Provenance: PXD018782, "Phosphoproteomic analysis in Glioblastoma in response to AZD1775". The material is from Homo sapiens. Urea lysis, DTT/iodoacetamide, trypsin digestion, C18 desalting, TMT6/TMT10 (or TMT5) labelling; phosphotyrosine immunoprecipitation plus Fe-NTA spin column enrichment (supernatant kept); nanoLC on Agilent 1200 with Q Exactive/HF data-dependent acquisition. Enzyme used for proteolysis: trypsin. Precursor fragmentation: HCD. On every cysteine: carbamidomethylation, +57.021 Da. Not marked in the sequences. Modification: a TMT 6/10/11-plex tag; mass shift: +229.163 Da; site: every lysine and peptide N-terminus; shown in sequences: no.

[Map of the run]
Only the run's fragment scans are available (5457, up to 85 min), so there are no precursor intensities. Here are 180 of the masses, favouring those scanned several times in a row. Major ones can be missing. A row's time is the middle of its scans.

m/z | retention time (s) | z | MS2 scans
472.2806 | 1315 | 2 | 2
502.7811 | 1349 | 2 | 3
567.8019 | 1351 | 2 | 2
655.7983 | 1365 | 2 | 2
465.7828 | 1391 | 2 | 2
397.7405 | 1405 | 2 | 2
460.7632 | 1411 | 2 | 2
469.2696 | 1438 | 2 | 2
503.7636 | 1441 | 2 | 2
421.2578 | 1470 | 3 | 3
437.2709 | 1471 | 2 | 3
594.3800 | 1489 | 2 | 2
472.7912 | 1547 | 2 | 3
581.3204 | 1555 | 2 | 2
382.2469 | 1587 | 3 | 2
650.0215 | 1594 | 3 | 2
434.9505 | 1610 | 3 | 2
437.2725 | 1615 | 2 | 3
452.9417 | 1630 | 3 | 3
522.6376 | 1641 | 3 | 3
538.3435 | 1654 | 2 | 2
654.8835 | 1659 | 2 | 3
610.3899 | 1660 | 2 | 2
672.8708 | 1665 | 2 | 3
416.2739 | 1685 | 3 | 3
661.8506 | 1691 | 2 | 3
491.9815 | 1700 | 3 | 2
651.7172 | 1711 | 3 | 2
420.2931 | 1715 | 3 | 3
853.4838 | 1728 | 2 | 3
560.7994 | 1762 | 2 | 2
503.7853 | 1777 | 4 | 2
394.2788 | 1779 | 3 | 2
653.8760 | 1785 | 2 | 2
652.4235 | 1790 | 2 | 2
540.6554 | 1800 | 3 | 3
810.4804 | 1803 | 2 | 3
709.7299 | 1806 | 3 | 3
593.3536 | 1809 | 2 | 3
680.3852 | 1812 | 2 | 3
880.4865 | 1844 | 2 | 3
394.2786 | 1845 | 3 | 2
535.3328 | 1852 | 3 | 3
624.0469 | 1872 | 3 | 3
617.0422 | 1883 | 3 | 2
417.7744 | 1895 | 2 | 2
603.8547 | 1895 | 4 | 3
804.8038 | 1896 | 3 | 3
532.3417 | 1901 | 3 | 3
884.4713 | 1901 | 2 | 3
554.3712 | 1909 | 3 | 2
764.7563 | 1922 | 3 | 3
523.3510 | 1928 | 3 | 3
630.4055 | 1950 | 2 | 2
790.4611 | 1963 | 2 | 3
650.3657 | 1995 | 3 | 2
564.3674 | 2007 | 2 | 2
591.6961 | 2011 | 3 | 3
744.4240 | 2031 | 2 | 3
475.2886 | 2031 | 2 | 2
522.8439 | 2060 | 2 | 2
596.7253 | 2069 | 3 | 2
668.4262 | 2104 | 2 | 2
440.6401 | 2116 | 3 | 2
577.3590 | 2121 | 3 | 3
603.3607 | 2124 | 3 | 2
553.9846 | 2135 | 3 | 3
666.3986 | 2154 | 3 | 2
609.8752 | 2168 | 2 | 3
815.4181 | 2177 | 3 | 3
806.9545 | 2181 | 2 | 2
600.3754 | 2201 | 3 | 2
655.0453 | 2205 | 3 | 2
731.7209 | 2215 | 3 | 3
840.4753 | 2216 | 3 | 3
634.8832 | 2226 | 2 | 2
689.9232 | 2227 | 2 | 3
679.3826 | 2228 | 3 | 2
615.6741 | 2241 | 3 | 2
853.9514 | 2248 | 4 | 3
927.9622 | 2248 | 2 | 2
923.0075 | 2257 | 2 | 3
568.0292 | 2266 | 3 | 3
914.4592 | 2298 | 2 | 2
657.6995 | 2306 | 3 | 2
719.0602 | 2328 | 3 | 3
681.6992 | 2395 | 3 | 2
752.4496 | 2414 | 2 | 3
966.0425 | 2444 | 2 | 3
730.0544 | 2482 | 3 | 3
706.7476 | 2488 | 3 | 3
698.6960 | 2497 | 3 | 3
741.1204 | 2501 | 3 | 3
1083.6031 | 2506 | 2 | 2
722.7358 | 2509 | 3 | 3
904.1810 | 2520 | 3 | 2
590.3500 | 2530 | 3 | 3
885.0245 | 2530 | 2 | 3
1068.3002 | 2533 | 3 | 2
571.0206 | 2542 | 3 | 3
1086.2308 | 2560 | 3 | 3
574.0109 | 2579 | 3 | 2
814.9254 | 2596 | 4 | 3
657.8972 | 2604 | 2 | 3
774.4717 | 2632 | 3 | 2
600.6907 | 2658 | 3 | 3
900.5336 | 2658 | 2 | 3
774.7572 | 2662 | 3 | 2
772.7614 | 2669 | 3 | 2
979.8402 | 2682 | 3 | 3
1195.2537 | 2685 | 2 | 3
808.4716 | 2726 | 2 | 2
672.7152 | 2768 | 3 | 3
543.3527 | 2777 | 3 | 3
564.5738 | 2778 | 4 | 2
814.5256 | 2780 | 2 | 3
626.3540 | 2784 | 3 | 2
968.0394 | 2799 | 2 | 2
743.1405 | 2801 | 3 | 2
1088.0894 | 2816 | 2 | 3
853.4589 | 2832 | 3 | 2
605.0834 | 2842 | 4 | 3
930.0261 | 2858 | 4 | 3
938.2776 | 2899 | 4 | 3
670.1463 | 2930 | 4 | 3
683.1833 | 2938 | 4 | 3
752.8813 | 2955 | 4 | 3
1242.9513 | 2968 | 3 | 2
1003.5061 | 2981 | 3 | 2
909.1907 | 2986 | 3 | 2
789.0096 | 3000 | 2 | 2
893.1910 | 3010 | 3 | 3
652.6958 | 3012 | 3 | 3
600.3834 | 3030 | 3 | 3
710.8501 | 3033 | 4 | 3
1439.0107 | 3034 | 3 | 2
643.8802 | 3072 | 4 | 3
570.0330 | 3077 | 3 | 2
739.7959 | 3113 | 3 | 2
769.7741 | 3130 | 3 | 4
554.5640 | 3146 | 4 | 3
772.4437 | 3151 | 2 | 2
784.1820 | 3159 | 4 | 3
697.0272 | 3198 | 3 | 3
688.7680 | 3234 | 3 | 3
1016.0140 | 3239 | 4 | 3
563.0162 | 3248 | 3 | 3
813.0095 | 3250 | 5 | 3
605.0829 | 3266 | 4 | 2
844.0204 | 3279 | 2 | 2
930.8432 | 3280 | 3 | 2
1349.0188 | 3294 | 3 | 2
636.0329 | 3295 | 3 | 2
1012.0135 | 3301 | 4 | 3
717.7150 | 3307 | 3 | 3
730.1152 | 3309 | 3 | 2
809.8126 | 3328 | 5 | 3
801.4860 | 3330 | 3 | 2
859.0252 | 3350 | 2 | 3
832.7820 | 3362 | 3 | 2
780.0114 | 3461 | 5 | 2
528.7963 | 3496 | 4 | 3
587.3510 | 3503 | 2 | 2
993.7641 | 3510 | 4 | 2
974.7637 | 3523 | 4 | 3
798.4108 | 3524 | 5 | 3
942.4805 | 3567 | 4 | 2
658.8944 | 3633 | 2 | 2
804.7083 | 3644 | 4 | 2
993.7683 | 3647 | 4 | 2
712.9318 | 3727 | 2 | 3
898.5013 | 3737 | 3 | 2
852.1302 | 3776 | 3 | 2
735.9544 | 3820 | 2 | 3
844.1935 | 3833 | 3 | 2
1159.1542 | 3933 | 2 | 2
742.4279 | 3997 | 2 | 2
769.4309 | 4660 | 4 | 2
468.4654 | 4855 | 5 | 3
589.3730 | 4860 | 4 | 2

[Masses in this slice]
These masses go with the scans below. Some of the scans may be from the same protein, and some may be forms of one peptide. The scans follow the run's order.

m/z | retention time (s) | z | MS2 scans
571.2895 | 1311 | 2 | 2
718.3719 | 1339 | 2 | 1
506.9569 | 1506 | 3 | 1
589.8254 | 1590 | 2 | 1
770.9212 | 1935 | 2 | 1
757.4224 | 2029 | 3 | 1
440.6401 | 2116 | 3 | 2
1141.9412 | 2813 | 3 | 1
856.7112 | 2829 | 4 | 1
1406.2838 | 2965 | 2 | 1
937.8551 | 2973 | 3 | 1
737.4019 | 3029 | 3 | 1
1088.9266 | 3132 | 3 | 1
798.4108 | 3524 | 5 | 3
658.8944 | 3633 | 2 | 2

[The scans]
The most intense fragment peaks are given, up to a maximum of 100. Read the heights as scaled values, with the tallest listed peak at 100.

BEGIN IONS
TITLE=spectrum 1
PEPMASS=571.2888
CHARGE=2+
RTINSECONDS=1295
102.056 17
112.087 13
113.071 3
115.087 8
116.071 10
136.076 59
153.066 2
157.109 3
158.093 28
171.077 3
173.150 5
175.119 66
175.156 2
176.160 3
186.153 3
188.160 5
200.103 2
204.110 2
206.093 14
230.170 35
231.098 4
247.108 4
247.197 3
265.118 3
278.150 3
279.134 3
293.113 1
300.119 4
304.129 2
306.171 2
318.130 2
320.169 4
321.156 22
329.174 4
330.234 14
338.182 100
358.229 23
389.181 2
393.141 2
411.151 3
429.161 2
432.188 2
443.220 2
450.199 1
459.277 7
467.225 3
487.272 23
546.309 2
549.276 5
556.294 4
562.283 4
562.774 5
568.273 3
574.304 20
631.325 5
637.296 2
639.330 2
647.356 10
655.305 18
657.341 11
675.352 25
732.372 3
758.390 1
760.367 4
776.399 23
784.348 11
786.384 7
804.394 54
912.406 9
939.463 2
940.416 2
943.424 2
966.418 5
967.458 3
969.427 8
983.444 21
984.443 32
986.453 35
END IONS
Peak identities: 102.06: immonium E, 112.09: immonium R-NH3, 136.08: immonium Y, 157.11: y1-H2O, 158.09: y1-NH3, 175.12: y1, 230.17: tag ion, 231.10: int TE, 265.12: int EY-CO, 293.11: int EY, 300.12: int EST-H2O, 318.13: int EST, 320.17: y2-H2O, 321.16: y2-NH3, 330.23: a1, 338.18: y2, 358.23: b1, 450.20: y3-NH3, 459.28: a2, 467.23: y3, 487.27: b2, 546.31: a3, 556.29: b3-H2O, 562.28: parent-H2O++, 562.77: parent-NH3++, 568.27: y4, 574.30: b3, 637.30: y5-H2O, 647.36: a4, 655.31: y5, 657.34: b4-H2O, 675.35: b4, 776.40: a5, 784.35: y6, 786.38: b5-H2O, 804.39: b5, 939.46: a6, 967.46: b6
Proposed sequence: QESTEYR
Conf.: 0.99
From: Vimentin (VIM, P08670)

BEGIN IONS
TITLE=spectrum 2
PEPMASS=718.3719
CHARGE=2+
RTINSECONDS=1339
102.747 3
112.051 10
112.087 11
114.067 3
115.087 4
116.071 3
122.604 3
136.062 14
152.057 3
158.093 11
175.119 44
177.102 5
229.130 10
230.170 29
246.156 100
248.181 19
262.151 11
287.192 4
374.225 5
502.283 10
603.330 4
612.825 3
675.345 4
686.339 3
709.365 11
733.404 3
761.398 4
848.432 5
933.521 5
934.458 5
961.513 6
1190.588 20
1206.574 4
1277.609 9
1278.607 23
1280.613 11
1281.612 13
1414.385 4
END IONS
Peak identities: 112.09: immonium R-NH3, 158.09: y1-NH3, 175.12: y1, 229.13: y2-NH3, 230.17: tag ion, 246.16: y2, 287.19: b1, 374.23: b2, 502.28: b3, 603.33: b4, 675.35: y7, 709.37: parent-H2O++, 733.40: a6, 761.40: b6, 848.43: b7, 933.52: a8, 934.46: y10, 961.51: b8, 1190.59: b11
Proposed sequence: GSQTGTSIGGDAR
Conf.: 0.99
From: Synemin (SYNM, O15061)

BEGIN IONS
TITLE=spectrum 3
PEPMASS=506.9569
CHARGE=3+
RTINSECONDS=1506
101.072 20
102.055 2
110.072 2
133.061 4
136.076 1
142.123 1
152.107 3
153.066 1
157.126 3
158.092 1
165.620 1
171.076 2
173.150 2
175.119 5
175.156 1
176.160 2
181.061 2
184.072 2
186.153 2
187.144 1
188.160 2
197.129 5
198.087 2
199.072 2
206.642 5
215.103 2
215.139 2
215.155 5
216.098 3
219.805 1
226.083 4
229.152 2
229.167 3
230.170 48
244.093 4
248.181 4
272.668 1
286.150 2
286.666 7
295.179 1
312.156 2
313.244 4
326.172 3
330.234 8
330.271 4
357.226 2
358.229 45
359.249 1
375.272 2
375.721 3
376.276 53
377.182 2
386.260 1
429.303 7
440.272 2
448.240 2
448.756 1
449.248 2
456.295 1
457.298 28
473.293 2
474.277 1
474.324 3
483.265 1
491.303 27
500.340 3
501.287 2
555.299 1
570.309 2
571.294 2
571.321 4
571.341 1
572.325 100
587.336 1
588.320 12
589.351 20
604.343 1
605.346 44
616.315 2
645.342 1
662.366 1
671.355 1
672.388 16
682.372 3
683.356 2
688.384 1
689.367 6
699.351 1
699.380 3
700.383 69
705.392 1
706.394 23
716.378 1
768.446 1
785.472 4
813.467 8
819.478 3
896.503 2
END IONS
Peak identities: 101.07: immonium Q, 187.14: int LT-CO, 197.13: int LT-H2O, 198.09: int TN-H2O, 215.10: int VD, 215.14: int LT, 216.10: int TN, 230.17: tag ion, 244.09: int DQ, 330.23: a1, 358.23: b1, 359.25: y1-NH3, 376.28: y1, 429.30: a2, 440.27: b2-NH3, 457.30: b2, 473.29: y2-H2O, 474.28: y6++, 491.30: y2, 555.30: b3-NH3, 572.33: b3, 587.34: y3-H2O, 588.32: y3-NH3, 605.35: y3, 672.39: a4, 682.37: b4-H2O, 683.36: b4-NH3, 688.38: y4-H2O, 689.37: y4-NH3, 700.38: b4, 706.39: y4, 785.47: a5, 813.47: b5, 819.48: y5, 896.50: b6-H2O
Proposed sequence: QVDQLTNDK
Conf.: 0.99
From: Vimentin (VIM, P08670)

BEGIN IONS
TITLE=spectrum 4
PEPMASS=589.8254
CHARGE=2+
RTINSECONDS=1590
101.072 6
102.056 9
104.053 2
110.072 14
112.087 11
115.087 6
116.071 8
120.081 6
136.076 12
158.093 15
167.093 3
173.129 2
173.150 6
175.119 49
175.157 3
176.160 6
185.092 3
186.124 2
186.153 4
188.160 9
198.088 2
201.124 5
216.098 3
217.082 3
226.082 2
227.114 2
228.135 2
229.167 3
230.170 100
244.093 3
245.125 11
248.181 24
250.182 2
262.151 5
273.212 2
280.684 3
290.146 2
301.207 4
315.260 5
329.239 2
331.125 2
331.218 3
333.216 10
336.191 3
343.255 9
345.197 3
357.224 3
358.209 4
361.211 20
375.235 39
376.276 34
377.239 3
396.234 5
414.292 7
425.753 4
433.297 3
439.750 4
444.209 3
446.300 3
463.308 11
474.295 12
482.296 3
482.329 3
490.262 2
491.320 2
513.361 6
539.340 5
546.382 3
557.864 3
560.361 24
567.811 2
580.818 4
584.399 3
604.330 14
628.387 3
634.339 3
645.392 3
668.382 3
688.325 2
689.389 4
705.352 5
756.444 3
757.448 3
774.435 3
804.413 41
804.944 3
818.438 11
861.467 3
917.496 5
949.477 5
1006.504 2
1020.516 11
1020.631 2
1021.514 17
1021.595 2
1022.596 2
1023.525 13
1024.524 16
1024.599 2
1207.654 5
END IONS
Peak identities: 104.05: immonium M, 112.09: immonium R-NH3, 158.09: y1-NH3, 175.12: y1, 230.17: tag ion, 245.13: y2-NH3, 262.15: y2, 331.13: int NTD, 333.22: a1, 357.22: y3-H2O, 358.21: y3-NH3, 361.21: b1, 375.24: y3, 444.21: int INTD, 446.30: a2, 474.30: b2, 490.26: y4, 580.82: parent-H2O++, 688.33: y6-NH3, 689.39: b4, 705.35: y6, 804.41: b5, 818.44: y7, 917.50: b6
Proposed sequence: MINTDLSR
Conf.: 0.99
From: Large ribosomal subunit protein uL4 (RPL4, P36578)

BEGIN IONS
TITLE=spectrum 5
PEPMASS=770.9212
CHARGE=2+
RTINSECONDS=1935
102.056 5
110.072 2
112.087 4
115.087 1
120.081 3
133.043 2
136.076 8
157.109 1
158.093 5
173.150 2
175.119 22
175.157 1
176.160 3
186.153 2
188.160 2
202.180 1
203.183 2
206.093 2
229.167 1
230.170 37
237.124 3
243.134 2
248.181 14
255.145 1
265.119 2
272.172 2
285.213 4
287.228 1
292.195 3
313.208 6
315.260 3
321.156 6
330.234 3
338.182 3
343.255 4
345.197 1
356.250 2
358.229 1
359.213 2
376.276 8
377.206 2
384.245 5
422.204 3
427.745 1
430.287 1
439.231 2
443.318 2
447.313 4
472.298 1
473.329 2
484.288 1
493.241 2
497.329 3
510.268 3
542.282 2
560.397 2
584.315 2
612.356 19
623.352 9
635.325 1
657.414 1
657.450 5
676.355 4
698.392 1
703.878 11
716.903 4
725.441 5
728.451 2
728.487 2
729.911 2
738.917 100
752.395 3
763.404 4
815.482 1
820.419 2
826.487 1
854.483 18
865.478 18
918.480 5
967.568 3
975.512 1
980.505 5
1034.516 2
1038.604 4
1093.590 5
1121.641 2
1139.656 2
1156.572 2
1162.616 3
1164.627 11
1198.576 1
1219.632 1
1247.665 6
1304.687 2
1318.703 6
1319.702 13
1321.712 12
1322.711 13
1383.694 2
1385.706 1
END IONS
Peak identities: 102.06: immonium E, 112.09: immonium R-NH3, 136.08: immonium Y, 157.11: y1-H2O, 158.09: y1-NH3, 175.12: y1, 230.17: tag ion, 321.16: y2-NH3, 338.18: y2, 377.21: b1, 384.25: b2-CH4SO, 422.20: y3-NH3, 439.23: y3, 493.24: y4-NH3, 497.33: b3-CH4SO, 510.27: y4, 612.36: b4-CH4SO, 623.35: y5, 676.36: b4, 725.44: b5-CH4SO, 738.92: parent-CH4SO++, 752.40: y6, 854.48: b6-CH4SO, 865.48: y7, 918.48: b6, 967.57: b7-CH4SO, 980.51: y8, 1038.60: b8-CH4SO, 1093.59: y9, 1139.66: b9-CH4SO, 1164.63: y10
Proposed sequence: M(ox)ALDIEIATYR
Conf.: 0.99
From: Vimentin (VIM, P08670) (or a close relative)

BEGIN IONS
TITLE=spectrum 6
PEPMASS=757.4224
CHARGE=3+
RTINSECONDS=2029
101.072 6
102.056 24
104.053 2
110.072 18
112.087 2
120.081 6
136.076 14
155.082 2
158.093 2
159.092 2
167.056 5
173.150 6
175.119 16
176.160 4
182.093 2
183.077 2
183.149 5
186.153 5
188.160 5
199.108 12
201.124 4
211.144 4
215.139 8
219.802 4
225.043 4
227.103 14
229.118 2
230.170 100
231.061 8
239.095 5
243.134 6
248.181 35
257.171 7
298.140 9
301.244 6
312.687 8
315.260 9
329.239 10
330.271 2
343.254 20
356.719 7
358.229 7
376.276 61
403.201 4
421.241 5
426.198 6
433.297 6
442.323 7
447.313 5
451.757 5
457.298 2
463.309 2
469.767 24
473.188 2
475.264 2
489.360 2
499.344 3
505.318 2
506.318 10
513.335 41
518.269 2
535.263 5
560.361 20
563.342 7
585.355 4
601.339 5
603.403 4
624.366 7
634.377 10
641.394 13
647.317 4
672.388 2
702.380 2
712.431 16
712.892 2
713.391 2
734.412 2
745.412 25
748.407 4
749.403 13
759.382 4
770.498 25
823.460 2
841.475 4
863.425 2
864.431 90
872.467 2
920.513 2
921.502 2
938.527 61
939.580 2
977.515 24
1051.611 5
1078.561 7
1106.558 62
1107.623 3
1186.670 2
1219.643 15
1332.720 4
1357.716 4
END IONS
Peak identities: 101.07: immonium Q, 102.06: immonium E, 110.07: immonium H, 136.08: immonium Y, 183.15: int LP-CO, 199.11: int PE-CO, 201.12: int DI-CO, 211.14: int LP, 215.14: int IE-CO, 227.10: int PE, 229.12: int DI, 230.17: tag ion, 231.06: int DD, 243.13: int IE, 257.17: y2++, 298.14: int PEA, 312.69: y3-NH3++, 315.26: a1, 343.25: b1, 356.72: y4++, 376.28: y1, 421.24: y5++, 426.20: int PEAQ, 469.77: y6++, 473.19: int DDIE, 506.32: b2, 513.34: y2, 563.34: b3, 624.37: y3-NH3, 634.38: b4, 641.39: y3, 712.43: y4, 749.40: b5, 823.46: y5-H2O, 841.48: y5, 864.43: b6, 920.51: y6-H2O, 921.50: y6-NH3, 938.53: y6, 977.52: b7, 1051.61: y7, 1078.56: a8, 1106.56: b8, 1219.64: b9, 1332.72: b10
Proposed sequence: IYGADDIELLPEAQHK
Conf.: 0.99
From: C-1-tetrahydrofolate synthase, cytoplasmic (MTHFD1, P11586)

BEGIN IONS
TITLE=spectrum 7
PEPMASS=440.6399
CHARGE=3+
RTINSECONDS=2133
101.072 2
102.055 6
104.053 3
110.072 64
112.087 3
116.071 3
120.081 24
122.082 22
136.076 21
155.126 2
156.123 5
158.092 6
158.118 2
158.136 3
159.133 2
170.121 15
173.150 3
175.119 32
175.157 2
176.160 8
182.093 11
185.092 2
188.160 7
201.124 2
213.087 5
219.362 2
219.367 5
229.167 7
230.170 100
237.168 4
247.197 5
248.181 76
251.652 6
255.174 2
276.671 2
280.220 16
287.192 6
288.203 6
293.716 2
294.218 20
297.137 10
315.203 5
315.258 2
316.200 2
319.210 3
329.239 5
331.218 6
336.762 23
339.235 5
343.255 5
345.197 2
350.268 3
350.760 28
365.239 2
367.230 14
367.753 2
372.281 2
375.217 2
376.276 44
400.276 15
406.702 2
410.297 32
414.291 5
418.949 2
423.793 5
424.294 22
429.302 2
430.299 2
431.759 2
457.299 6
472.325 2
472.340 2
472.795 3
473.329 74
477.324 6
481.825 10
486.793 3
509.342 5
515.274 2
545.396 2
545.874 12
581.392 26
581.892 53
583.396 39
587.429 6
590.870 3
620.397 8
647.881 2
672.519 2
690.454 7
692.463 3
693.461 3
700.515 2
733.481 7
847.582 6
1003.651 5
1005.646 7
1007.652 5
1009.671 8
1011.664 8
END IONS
Peak identities: no ion series assigned
Proposed sequence: no peptide assigned

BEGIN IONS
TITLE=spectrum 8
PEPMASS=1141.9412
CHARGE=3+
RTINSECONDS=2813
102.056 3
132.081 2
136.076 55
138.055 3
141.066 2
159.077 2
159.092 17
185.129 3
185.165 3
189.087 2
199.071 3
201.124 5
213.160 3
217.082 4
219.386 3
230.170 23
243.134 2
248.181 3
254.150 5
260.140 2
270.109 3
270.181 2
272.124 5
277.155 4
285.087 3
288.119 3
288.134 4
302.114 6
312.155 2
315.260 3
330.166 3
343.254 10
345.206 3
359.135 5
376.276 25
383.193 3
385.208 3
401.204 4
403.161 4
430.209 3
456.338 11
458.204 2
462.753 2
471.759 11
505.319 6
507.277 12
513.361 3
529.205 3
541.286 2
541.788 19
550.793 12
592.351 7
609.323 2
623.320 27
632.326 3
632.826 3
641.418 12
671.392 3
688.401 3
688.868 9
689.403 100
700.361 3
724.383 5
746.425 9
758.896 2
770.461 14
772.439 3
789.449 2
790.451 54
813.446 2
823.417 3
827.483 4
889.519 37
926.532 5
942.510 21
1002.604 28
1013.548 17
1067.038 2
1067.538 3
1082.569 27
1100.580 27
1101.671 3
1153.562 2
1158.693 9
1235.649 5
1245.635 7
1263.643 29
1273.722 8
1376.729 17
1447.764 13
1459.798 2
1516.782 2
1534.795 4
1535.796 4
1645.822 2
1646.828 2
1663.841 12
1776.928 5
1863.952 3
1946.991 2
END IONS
Peak identities: 102.06: immonium E, 136.08: immonium Y, 141.07: int AS-H2O, 159.08: int AS, 159.09: immonium W, 185.13: int LA, 185.17: int VI-CO, 189.09: int ST, 199.07: int SE-H2O, 201.12: int IS, 213.16: int VI, 217.08: int SE, 230.17: tag ion, 243.13: int EI, 260.14: int TW-CO, 270.11: int ASE-H2O, 270.18: int GVI, 272.12: int DGV, 277.16: int YL, 288.12: int ASE, 288.13: int TW, 302.11: int WD, 312.16: int SEI-H2O, 315.26: a1, 330.17: int SEI, 343.25: b1, 345.21: y4++, 359.14: int WDG, 376.28: y1, 385.21: int DGVI, 401.20: int LASE, 403.16: int TWD, 456.34: b2, 458.20: int WDGV, 505.32: y2, 513.36: b3, 592.35: y3, 641.42: b4, 671.39: y4-H2O, 689.40: y4, 770.46: b5, 772.44: y5-H2O, 790.45: y5, 827.48: b6, 889.52: y6, 942.51: b7, 1002.60: y7, 1013.55: b8, 1082.57: b9-H2O, 1100.58: b9, 1101.67: y8, 1158.69: y9, 1235.65: a10, 1245.64: b10-H2O, 1263.64: b10, 1273.72: y10, 1376.73: b11, 1447.76: b12, 1459.80: y11, 1516.78: b13-H2O, 1534.80: b13, 1535.80: b13 iso1, 1645.82: b14-H2O, 1646.83: b14-H2O iso1, 1663.84: b14, 1776.93: b15, 1863.95: b16, 1946.99: b17-H2O
Proposed sequence: ILGQEGDASYLASEISTWDGVIVTPSEK
Conf.: 0.99
From: Interleukin enhancer-binding factor 2 (ILF2, Q12905)

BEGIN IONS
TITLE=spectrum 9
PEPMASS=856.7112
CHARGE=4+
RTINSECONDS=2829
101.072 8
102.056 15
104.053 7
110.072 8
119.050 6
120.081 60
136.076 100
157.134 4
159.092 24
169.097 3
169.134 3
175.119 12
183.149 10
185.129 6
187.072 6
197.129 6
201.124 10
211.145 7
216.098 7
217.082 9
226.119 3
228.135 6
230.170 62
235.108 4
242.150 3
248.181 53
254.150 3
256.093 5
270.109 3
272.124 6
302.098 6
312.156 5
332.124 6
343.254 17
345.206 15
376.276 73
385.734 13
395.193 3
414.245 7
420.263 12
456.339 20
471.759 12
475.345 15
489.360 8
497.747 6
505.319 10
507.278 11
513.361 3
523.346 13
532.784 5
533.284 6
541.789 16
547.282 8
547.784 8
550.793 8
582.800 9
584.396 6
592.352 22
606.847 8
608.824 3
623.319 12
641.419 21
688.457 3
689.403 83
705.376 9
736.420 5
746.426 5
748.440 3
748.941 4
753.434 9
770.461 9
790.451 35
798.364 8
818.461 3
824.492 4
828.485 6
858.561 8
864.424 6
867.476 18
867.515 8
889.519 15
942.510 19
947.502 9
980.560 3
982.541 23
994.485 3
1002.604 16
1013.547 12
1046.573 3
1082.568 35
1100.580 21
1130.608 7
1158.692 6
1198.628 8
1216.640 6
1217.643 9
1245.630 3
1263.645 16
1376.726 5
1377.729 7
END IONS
Same neutral mass as scan 8, at another charge and at about the same time. The peaks in common include that scan's y2, y3, y4, y4++, y5, y6, y7 and y9.
Peak identities: 101.07: immonium Q, 102.06: immonium E, 136.08: immonium Y, 157.13: int LA-CO, 159.09: immonium W, 185.13: int LA, 187.07: int EG, 201.12: int IS, 217.08: int SE, 230.17: tag ion, 272.12: int DGV, 302.10: int EGD, 343.25: b1, 345.21: y4++, 376.28: y1, 456.34: b2, 505.32: y2, 513.36: b3, 592.35: y3, 641.42: b4, 689.40: y4, 753.43: b5-NH3, 770.46: b5, 790.45: y5, 889.52: y6, 942.51: b7, 1002.60: y7, 1013.55: b8, 1082.57: b9-H2O, 1100.58: b9, 1158.69: y9, 1245.63: b10-H2O, 1263.65: b10, 1376.73: b11, 1377.73: b11 iso1
Proposed sequence: ILGQEGDASYLASEISTWDGVIVTPSEK
Conf.: 0.90
From: Interleukin enhancer-binding factor 2 (ILF2, Q12905)

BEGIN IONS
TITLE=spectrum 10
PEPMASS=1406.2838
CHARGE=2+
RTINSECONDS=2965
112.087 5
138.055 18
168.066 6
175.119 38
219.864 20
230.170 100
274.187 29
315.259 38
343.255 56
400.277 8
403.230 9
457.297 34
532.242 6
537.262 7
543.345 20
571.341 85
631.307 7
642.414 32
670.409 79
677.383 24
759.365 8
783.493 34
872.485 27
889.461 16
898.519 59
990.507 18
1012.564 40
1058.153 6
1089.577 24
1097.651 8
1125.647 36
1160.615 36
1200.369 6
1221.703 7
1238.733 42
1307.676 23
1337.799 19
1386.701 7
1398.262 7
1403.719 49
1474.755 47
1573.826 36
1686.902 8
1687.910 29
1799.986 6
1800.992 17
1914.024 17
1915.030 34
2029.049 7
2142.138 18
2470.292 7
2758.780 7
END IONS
Peak identities: 112.09: immonium R-NH3, 175.12: y1, 230.17: tag ion, 274.19: y2, 315.26: a1, 343.26: b1, 403.23: y3, 457.30: b2, 532.24: int PGTFE, 543.35: a3, 571.34: b3, 631.31: int PGTFEV, 642.41: a4, 670.41: b4, 783.49: b5, 872.49: y7, 898.52: b6, 1012.56: b7, 1097.65: a8, 1125.65: b8, 1221.70: b9-NH3, 1238.73: b9, 1337.80: b10, 1386.70: y12-NH3, 1403.72: y12, 1474.76: y13, 1573.83: y14, 1686.90: y15, 1799.99: y16, 1914.02: y17, 1915.03: y17 iso1, 2029.05: y18, 2142.14: y19
Proposed sequence: INNVIDNLIVAPGTFEVQIEEVR
Conf.: 0.99
From: Interleukin enhancer-binding factor 2 (ILF2, Q12905)

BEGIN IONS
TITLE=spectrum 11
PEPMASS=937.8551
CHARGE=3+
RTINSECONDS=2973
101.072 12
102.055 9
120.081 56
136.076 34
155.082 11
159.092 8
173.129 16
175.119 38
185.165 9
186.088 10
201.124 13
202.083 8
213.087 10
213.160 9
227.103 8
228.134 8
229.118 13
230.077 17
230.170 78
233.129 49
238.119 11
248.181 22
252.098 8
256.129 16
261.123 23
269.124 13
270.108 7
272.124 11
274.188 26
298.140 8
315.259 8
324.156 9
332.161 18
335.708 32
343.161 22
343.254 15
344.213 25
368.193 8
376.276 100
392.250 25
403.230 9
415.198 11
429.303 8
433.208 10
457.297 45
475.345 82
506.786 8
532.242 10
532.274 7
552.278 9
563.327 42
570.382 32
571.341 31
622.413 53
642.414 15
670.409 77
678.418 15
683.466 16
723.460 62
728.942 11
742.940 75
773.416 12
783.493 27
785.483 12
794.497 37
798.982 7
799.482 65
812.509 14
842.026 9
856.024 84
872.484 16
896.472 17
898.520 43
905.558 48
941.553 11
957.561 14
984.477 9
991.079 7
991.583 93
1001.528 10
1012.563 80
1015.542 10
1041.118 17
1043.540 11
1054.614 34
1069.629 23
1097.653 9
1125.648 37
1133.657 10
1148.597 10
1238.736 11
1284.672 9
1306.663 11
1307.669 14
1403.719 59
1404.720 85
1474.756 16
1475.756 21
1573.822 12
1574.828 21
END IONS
Same neutral mass as scan 10, in a different charge state and at about the same time. The peaks in common include scan 10's b9, y1, y2, y3, y7, y12, y13 and y14.
Peak identities: 101.07: immonium Q, 102.06: immonium E, 120.08: immonium F, 175.12: y1, 230.17: tag ion, 238.12: int PGT-H2O, 256.13: int PGT, 274.19: y2, 315.26: a1, 343.16: int IDN, 343.25: b1, 403.23: y3, 429.30: a2, 457.30: b2, 532.24: int PGTFE, 532.27: y4, 571.34: b3, 642.41: a4, 670.41: b4, 773.42: y6, 783.49: b5, 872.48: y7, 898.52: b6, 1001.53: y8, 1012.56: b7, 1097.65: a8, 1125.65: b8, 1148.60: y9, 1238.74: b9, 1306.66: y11, 1307.67: y11 iso1, 1403.72: y12, 1404.72: y12 iso1, 1474.76: y13, 1475.76: y13 iso1, 1573.82: y14, 1574.83: y14 iso1
Proposed sequence: INNVIDNLIVAPGTFEVQIEEVR
Conf.: 0.99
From: Interleukin enhancer-binding factor 2 (ILF2, Q12905)
Probably co-isolated: NIILEEGKEILVGDVGQTVDDPYATFVK [z=4] - 376.28: y1, 475.35: y2, 570.38: b3, 622.41: y3, 683.47: b4, 723.46: y4, 794.50: y5, 812.51: b5, 941.55: b6, 957.56: y6, 1054.61: y7, 1284.67: y9

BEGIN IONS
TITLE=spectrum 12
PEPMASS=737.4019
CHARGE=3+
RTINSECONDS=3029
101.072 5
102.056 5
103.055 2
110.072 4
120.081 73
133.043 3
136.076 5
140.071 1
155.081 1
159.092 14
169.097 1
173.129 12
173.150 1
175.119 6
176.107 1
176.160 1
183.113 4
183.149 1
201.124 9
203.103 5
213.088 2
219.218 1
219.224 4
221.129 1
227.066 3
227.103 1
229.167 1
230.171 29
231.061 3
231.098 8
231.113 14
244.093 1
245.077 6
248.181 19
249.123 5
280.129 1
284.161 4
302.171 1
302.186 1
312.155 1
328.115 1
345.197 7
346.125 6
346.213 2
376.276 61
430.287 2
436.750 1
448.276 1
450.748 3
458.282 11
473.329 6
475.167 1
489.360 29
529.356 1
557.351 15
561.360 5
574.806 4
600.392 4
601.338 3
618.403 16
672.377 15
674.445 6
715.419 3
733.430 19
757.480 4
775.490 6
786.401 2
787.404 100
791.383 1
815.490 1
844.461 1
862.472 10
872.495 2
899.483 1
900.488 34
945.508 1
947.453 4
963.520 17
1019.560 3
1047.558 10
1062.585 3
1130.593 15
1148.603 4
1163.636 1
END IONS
Peak identities: 102.06: immonium E, 120.08: immonium F, 173.13: int TV-CO, 183.11: int TV-H2O, 201.12: int TV, 203.10: int TE-CO, 213.09: int TE-H2O, 221.13: int FT-CO, 227.07: int ED-H2O, 230.17: tag ion, 231.06: int DD, 231.10: int TE, 231.11: int FT-H2O, 245.08: int ED, 249.12: int FT, 284.16: int TVT-H2O, 302.17: int TVT, 328.12: int TED-H2O, 345.20: b1, 346.13: int TED, 376.28: y1, 430.29: a2, 458.28: b2, 475.17: int TEDE, 489.36: y2, 529.36: a3, 557.35: b3, 600.39: y3-H2O, 618.40: y3, 672.38: b4, 715.42: y4-H2O, 733.43: y4, 787.40: b5, 844.46: y5-H2O, 862.47: y5, 872.50: a6, 900.49: b6, 945.51: y6-H2O, 963.52: y6, 1019.56: a7, 1047.56: b7, 1062.59: y7, 1130.59: b8-H2O, 1148.60: b8, 1163.64: y8
Proposed sequence: DLVDDIFTVTEDEIK
Conf.: 0.99
From: Serine racemase (SRR, Q9GZT4)

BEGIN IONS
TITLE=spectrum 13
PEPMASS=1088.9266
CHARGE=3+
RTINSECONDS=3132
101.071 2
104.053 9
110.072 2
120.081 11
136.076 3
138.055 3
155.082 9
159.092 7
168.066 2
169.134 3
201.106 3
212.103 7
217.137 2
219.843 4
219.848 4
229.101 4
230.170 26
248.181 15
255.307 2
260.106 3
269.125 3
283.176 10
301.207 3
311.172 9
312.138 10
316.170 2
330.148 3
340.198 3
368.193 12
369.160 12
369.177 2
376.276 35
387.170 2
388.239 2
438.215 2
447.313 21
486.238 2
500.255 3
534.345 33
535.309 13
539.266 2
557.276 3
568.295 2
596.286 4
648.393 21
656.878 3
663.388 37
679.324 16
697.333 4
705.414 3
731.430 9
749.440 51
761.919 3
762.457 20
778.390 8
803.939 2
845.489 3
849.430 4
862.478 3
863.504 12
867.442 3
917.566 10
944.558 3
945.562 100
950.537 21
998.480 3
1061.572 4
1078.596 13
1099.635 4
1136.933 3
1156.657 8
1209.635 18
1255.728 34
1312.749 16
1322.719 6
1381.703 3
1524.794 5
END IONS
Peak identities: 101.07: immonium Q, 104.05: immonium M, 120.08: immonium F, 155.08: int PG, 201.11: int PM-CO, 212.10: int PGG, 229.10: int PM, 230.17: tag ion, 260.11: int MQ, 301.21: b1, 311.17: int VPGG, 312.14: int PMT-H2O, 316.17: int AML, 330.15: int PMT, 368.19: int PGGVG, 376.28: y1, 387.17: int GPMT, 388.24: b2, 447.31: y2, 500.26: int PMTVA, 534.35: y3, 535.31: b3, 648.39: b4, 663.39: y4, 731.43: b5-H2O, 749.44: b5, 762.46: y5, 845.49: y6-H2O, 863.50: y6, 917.57: a7, 945.56: b7, 950.54: y7, 1061.57: y8-NH3, 1078.60: y8, 1099.64: b9, 1156.66: b10, 1209.64: y9, 1255.73: b11, 1312.75: b12, 1322.72: y10, 1524.79: y12
Proposed sequence: ASFITPVPGGVGPMTVAMLMQSTVESAK
Conf.: 0.99
From: C-1-tetrahydrofolate synthase, cytoplasmic (MTHFD1, P11586)

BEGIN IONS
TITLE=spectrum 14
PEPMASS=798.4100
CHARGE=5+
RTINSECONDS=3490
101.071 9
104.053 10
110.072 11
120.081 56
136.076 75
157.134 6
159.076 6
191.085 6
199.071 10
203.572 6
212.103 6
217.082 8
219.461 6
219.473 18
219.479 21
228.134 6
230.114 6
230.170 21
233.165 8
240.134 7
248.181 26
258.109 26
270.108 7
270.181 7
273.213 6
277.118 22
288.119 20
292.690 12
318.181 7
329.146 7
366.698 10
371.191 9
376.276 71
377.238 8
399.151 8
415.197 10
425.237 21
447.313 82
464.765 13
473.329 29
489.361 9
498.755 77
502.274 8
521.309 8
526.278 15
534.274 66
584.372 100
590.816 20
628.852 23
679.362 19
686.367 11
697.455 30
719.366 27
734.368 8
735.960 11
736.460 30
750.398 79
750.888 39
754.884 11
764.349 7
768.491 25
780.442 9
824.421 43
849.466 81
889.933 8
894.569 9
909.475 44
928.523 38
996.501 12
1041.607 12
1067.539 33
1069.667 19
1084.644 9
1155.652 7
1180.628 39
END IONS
Peak identities: 101.07: immonium Q, 104.05: immonium M, 110.07: immonium H, 120.08: immonium F, 136.08: immonium Y, 159.08: int SA, 199.07: int SE-H2O, 217.08: int SE, 228.13: int NL, 230.11: int QE-CO, 230.17: tag ion, 258.11: int QE, 270.11: int EAS-H2O, 270.18: int LVG, 277.12: int FE, 288.12: int EAS, 292.69: y3++, 318.18: int GLF, 329.15: int QEA, 371.19: int LQE, 376.28: y1, 377.24: b1, 447.31: y2, 464.77: y6++, 521.31: y7++, 584.37: y3, 628.85: y9++, 679.36: b4, 686.37: y10++, 697.46: y4, 750.40: b5, 750.89: y11++, 768.49: y5, 824.42: y12++, 849.47: b6, 909.48: y14++, 928.52: y6, 996.50: b7, 1041.61: y7, 1067.54: b8, 1155.65: y8, 1180.63: b9
Proposed sequence: FQSSAVM(ox)ALQEASEAYLVGLFEDTNLCAIHAK
Conf.: 0.99
From: Histone H3.2 (H3C15, Q71DI3)

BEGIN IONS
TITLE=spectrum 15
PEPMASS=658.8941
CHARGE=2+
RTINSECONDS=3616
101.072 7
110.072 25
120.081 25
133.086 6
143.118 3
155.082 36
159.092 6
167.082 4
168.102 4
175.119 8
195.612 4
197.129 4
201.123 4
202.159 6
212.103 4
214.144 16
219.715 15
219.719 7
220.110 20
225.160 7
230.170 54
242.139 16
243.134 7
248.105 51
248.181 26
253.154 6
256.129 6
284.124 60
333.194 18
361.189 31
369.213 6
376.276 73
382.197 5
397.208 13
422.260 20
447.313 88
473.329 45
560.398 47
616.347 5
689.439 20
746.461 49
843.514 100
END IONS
Peak identities: no ion series assigned
Proposed sequence: not identified

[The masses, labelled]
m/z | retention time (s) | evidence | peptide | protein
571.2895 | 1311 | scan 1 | QESTEYR | VIM
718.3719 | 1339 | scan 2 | GSQTGTSIGGDAR | SYNM
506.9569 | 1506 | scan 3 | QVDQLTNDK | VIM
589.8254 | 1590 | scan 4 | MINTDLSR | RPL4
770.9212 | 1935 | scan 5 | M(ox)ALDIEIATYR | VIM (or a close relative)
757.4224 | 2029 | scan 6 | IYGADDIELLPEAQHK | MTHFD1
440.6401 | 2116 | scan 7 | unknown | -
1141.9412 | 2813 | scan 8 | ILGQEGDASYLASEISTWDGVIVTPSEK | ILF2
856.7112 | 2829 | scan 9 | ILGQEGDASYLASEISTWDGVIVTPSEK | ILF2
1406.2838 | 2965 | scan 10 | INNVIDNLIVAPGTFEVQIEEVR | ILF2
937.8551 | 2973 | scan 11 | INNVIDNLIVAPGTFEVQIEEVR | ILF2
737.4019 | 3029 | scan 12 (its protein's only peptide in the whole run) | DLVDDIFTVTEDEIK | SRR (rests on one peptide)
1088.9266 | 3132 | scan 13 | ASFITPVPGGVGPMTVAMLMQSTVESAK | MTHFD1
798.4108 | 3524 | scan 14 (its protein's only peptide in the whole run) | FQSSAVM(ox)ALQEASEAYLVGLFEDTNLCAIHAK | H3C15 (rests on one peptide)
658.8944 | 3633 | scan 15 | unknown | -

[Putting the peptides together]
- Scans 1, 3 and 5: 3 peptides of Vimentin (VIM, P08670). These scans cover residues 160-168, 314-320 and 391-401 of its 466 residues. 1 of the peptides could also come from a close relative.
- Scans 6 and 13: 2 peptides of C-1-tetrahydrofolate synthase, cytoplasmic (MTHFD1, P11586). These scans cover residues 265-292 and 833-848 of its 935 residues.
- Scans 8, 9, 10 and 11: 2 peptides of Interleukin enhancer-binding factor 2 (ILF2, Q12905). These scans cover residues 81-103 and 329-356 of its 390 residues.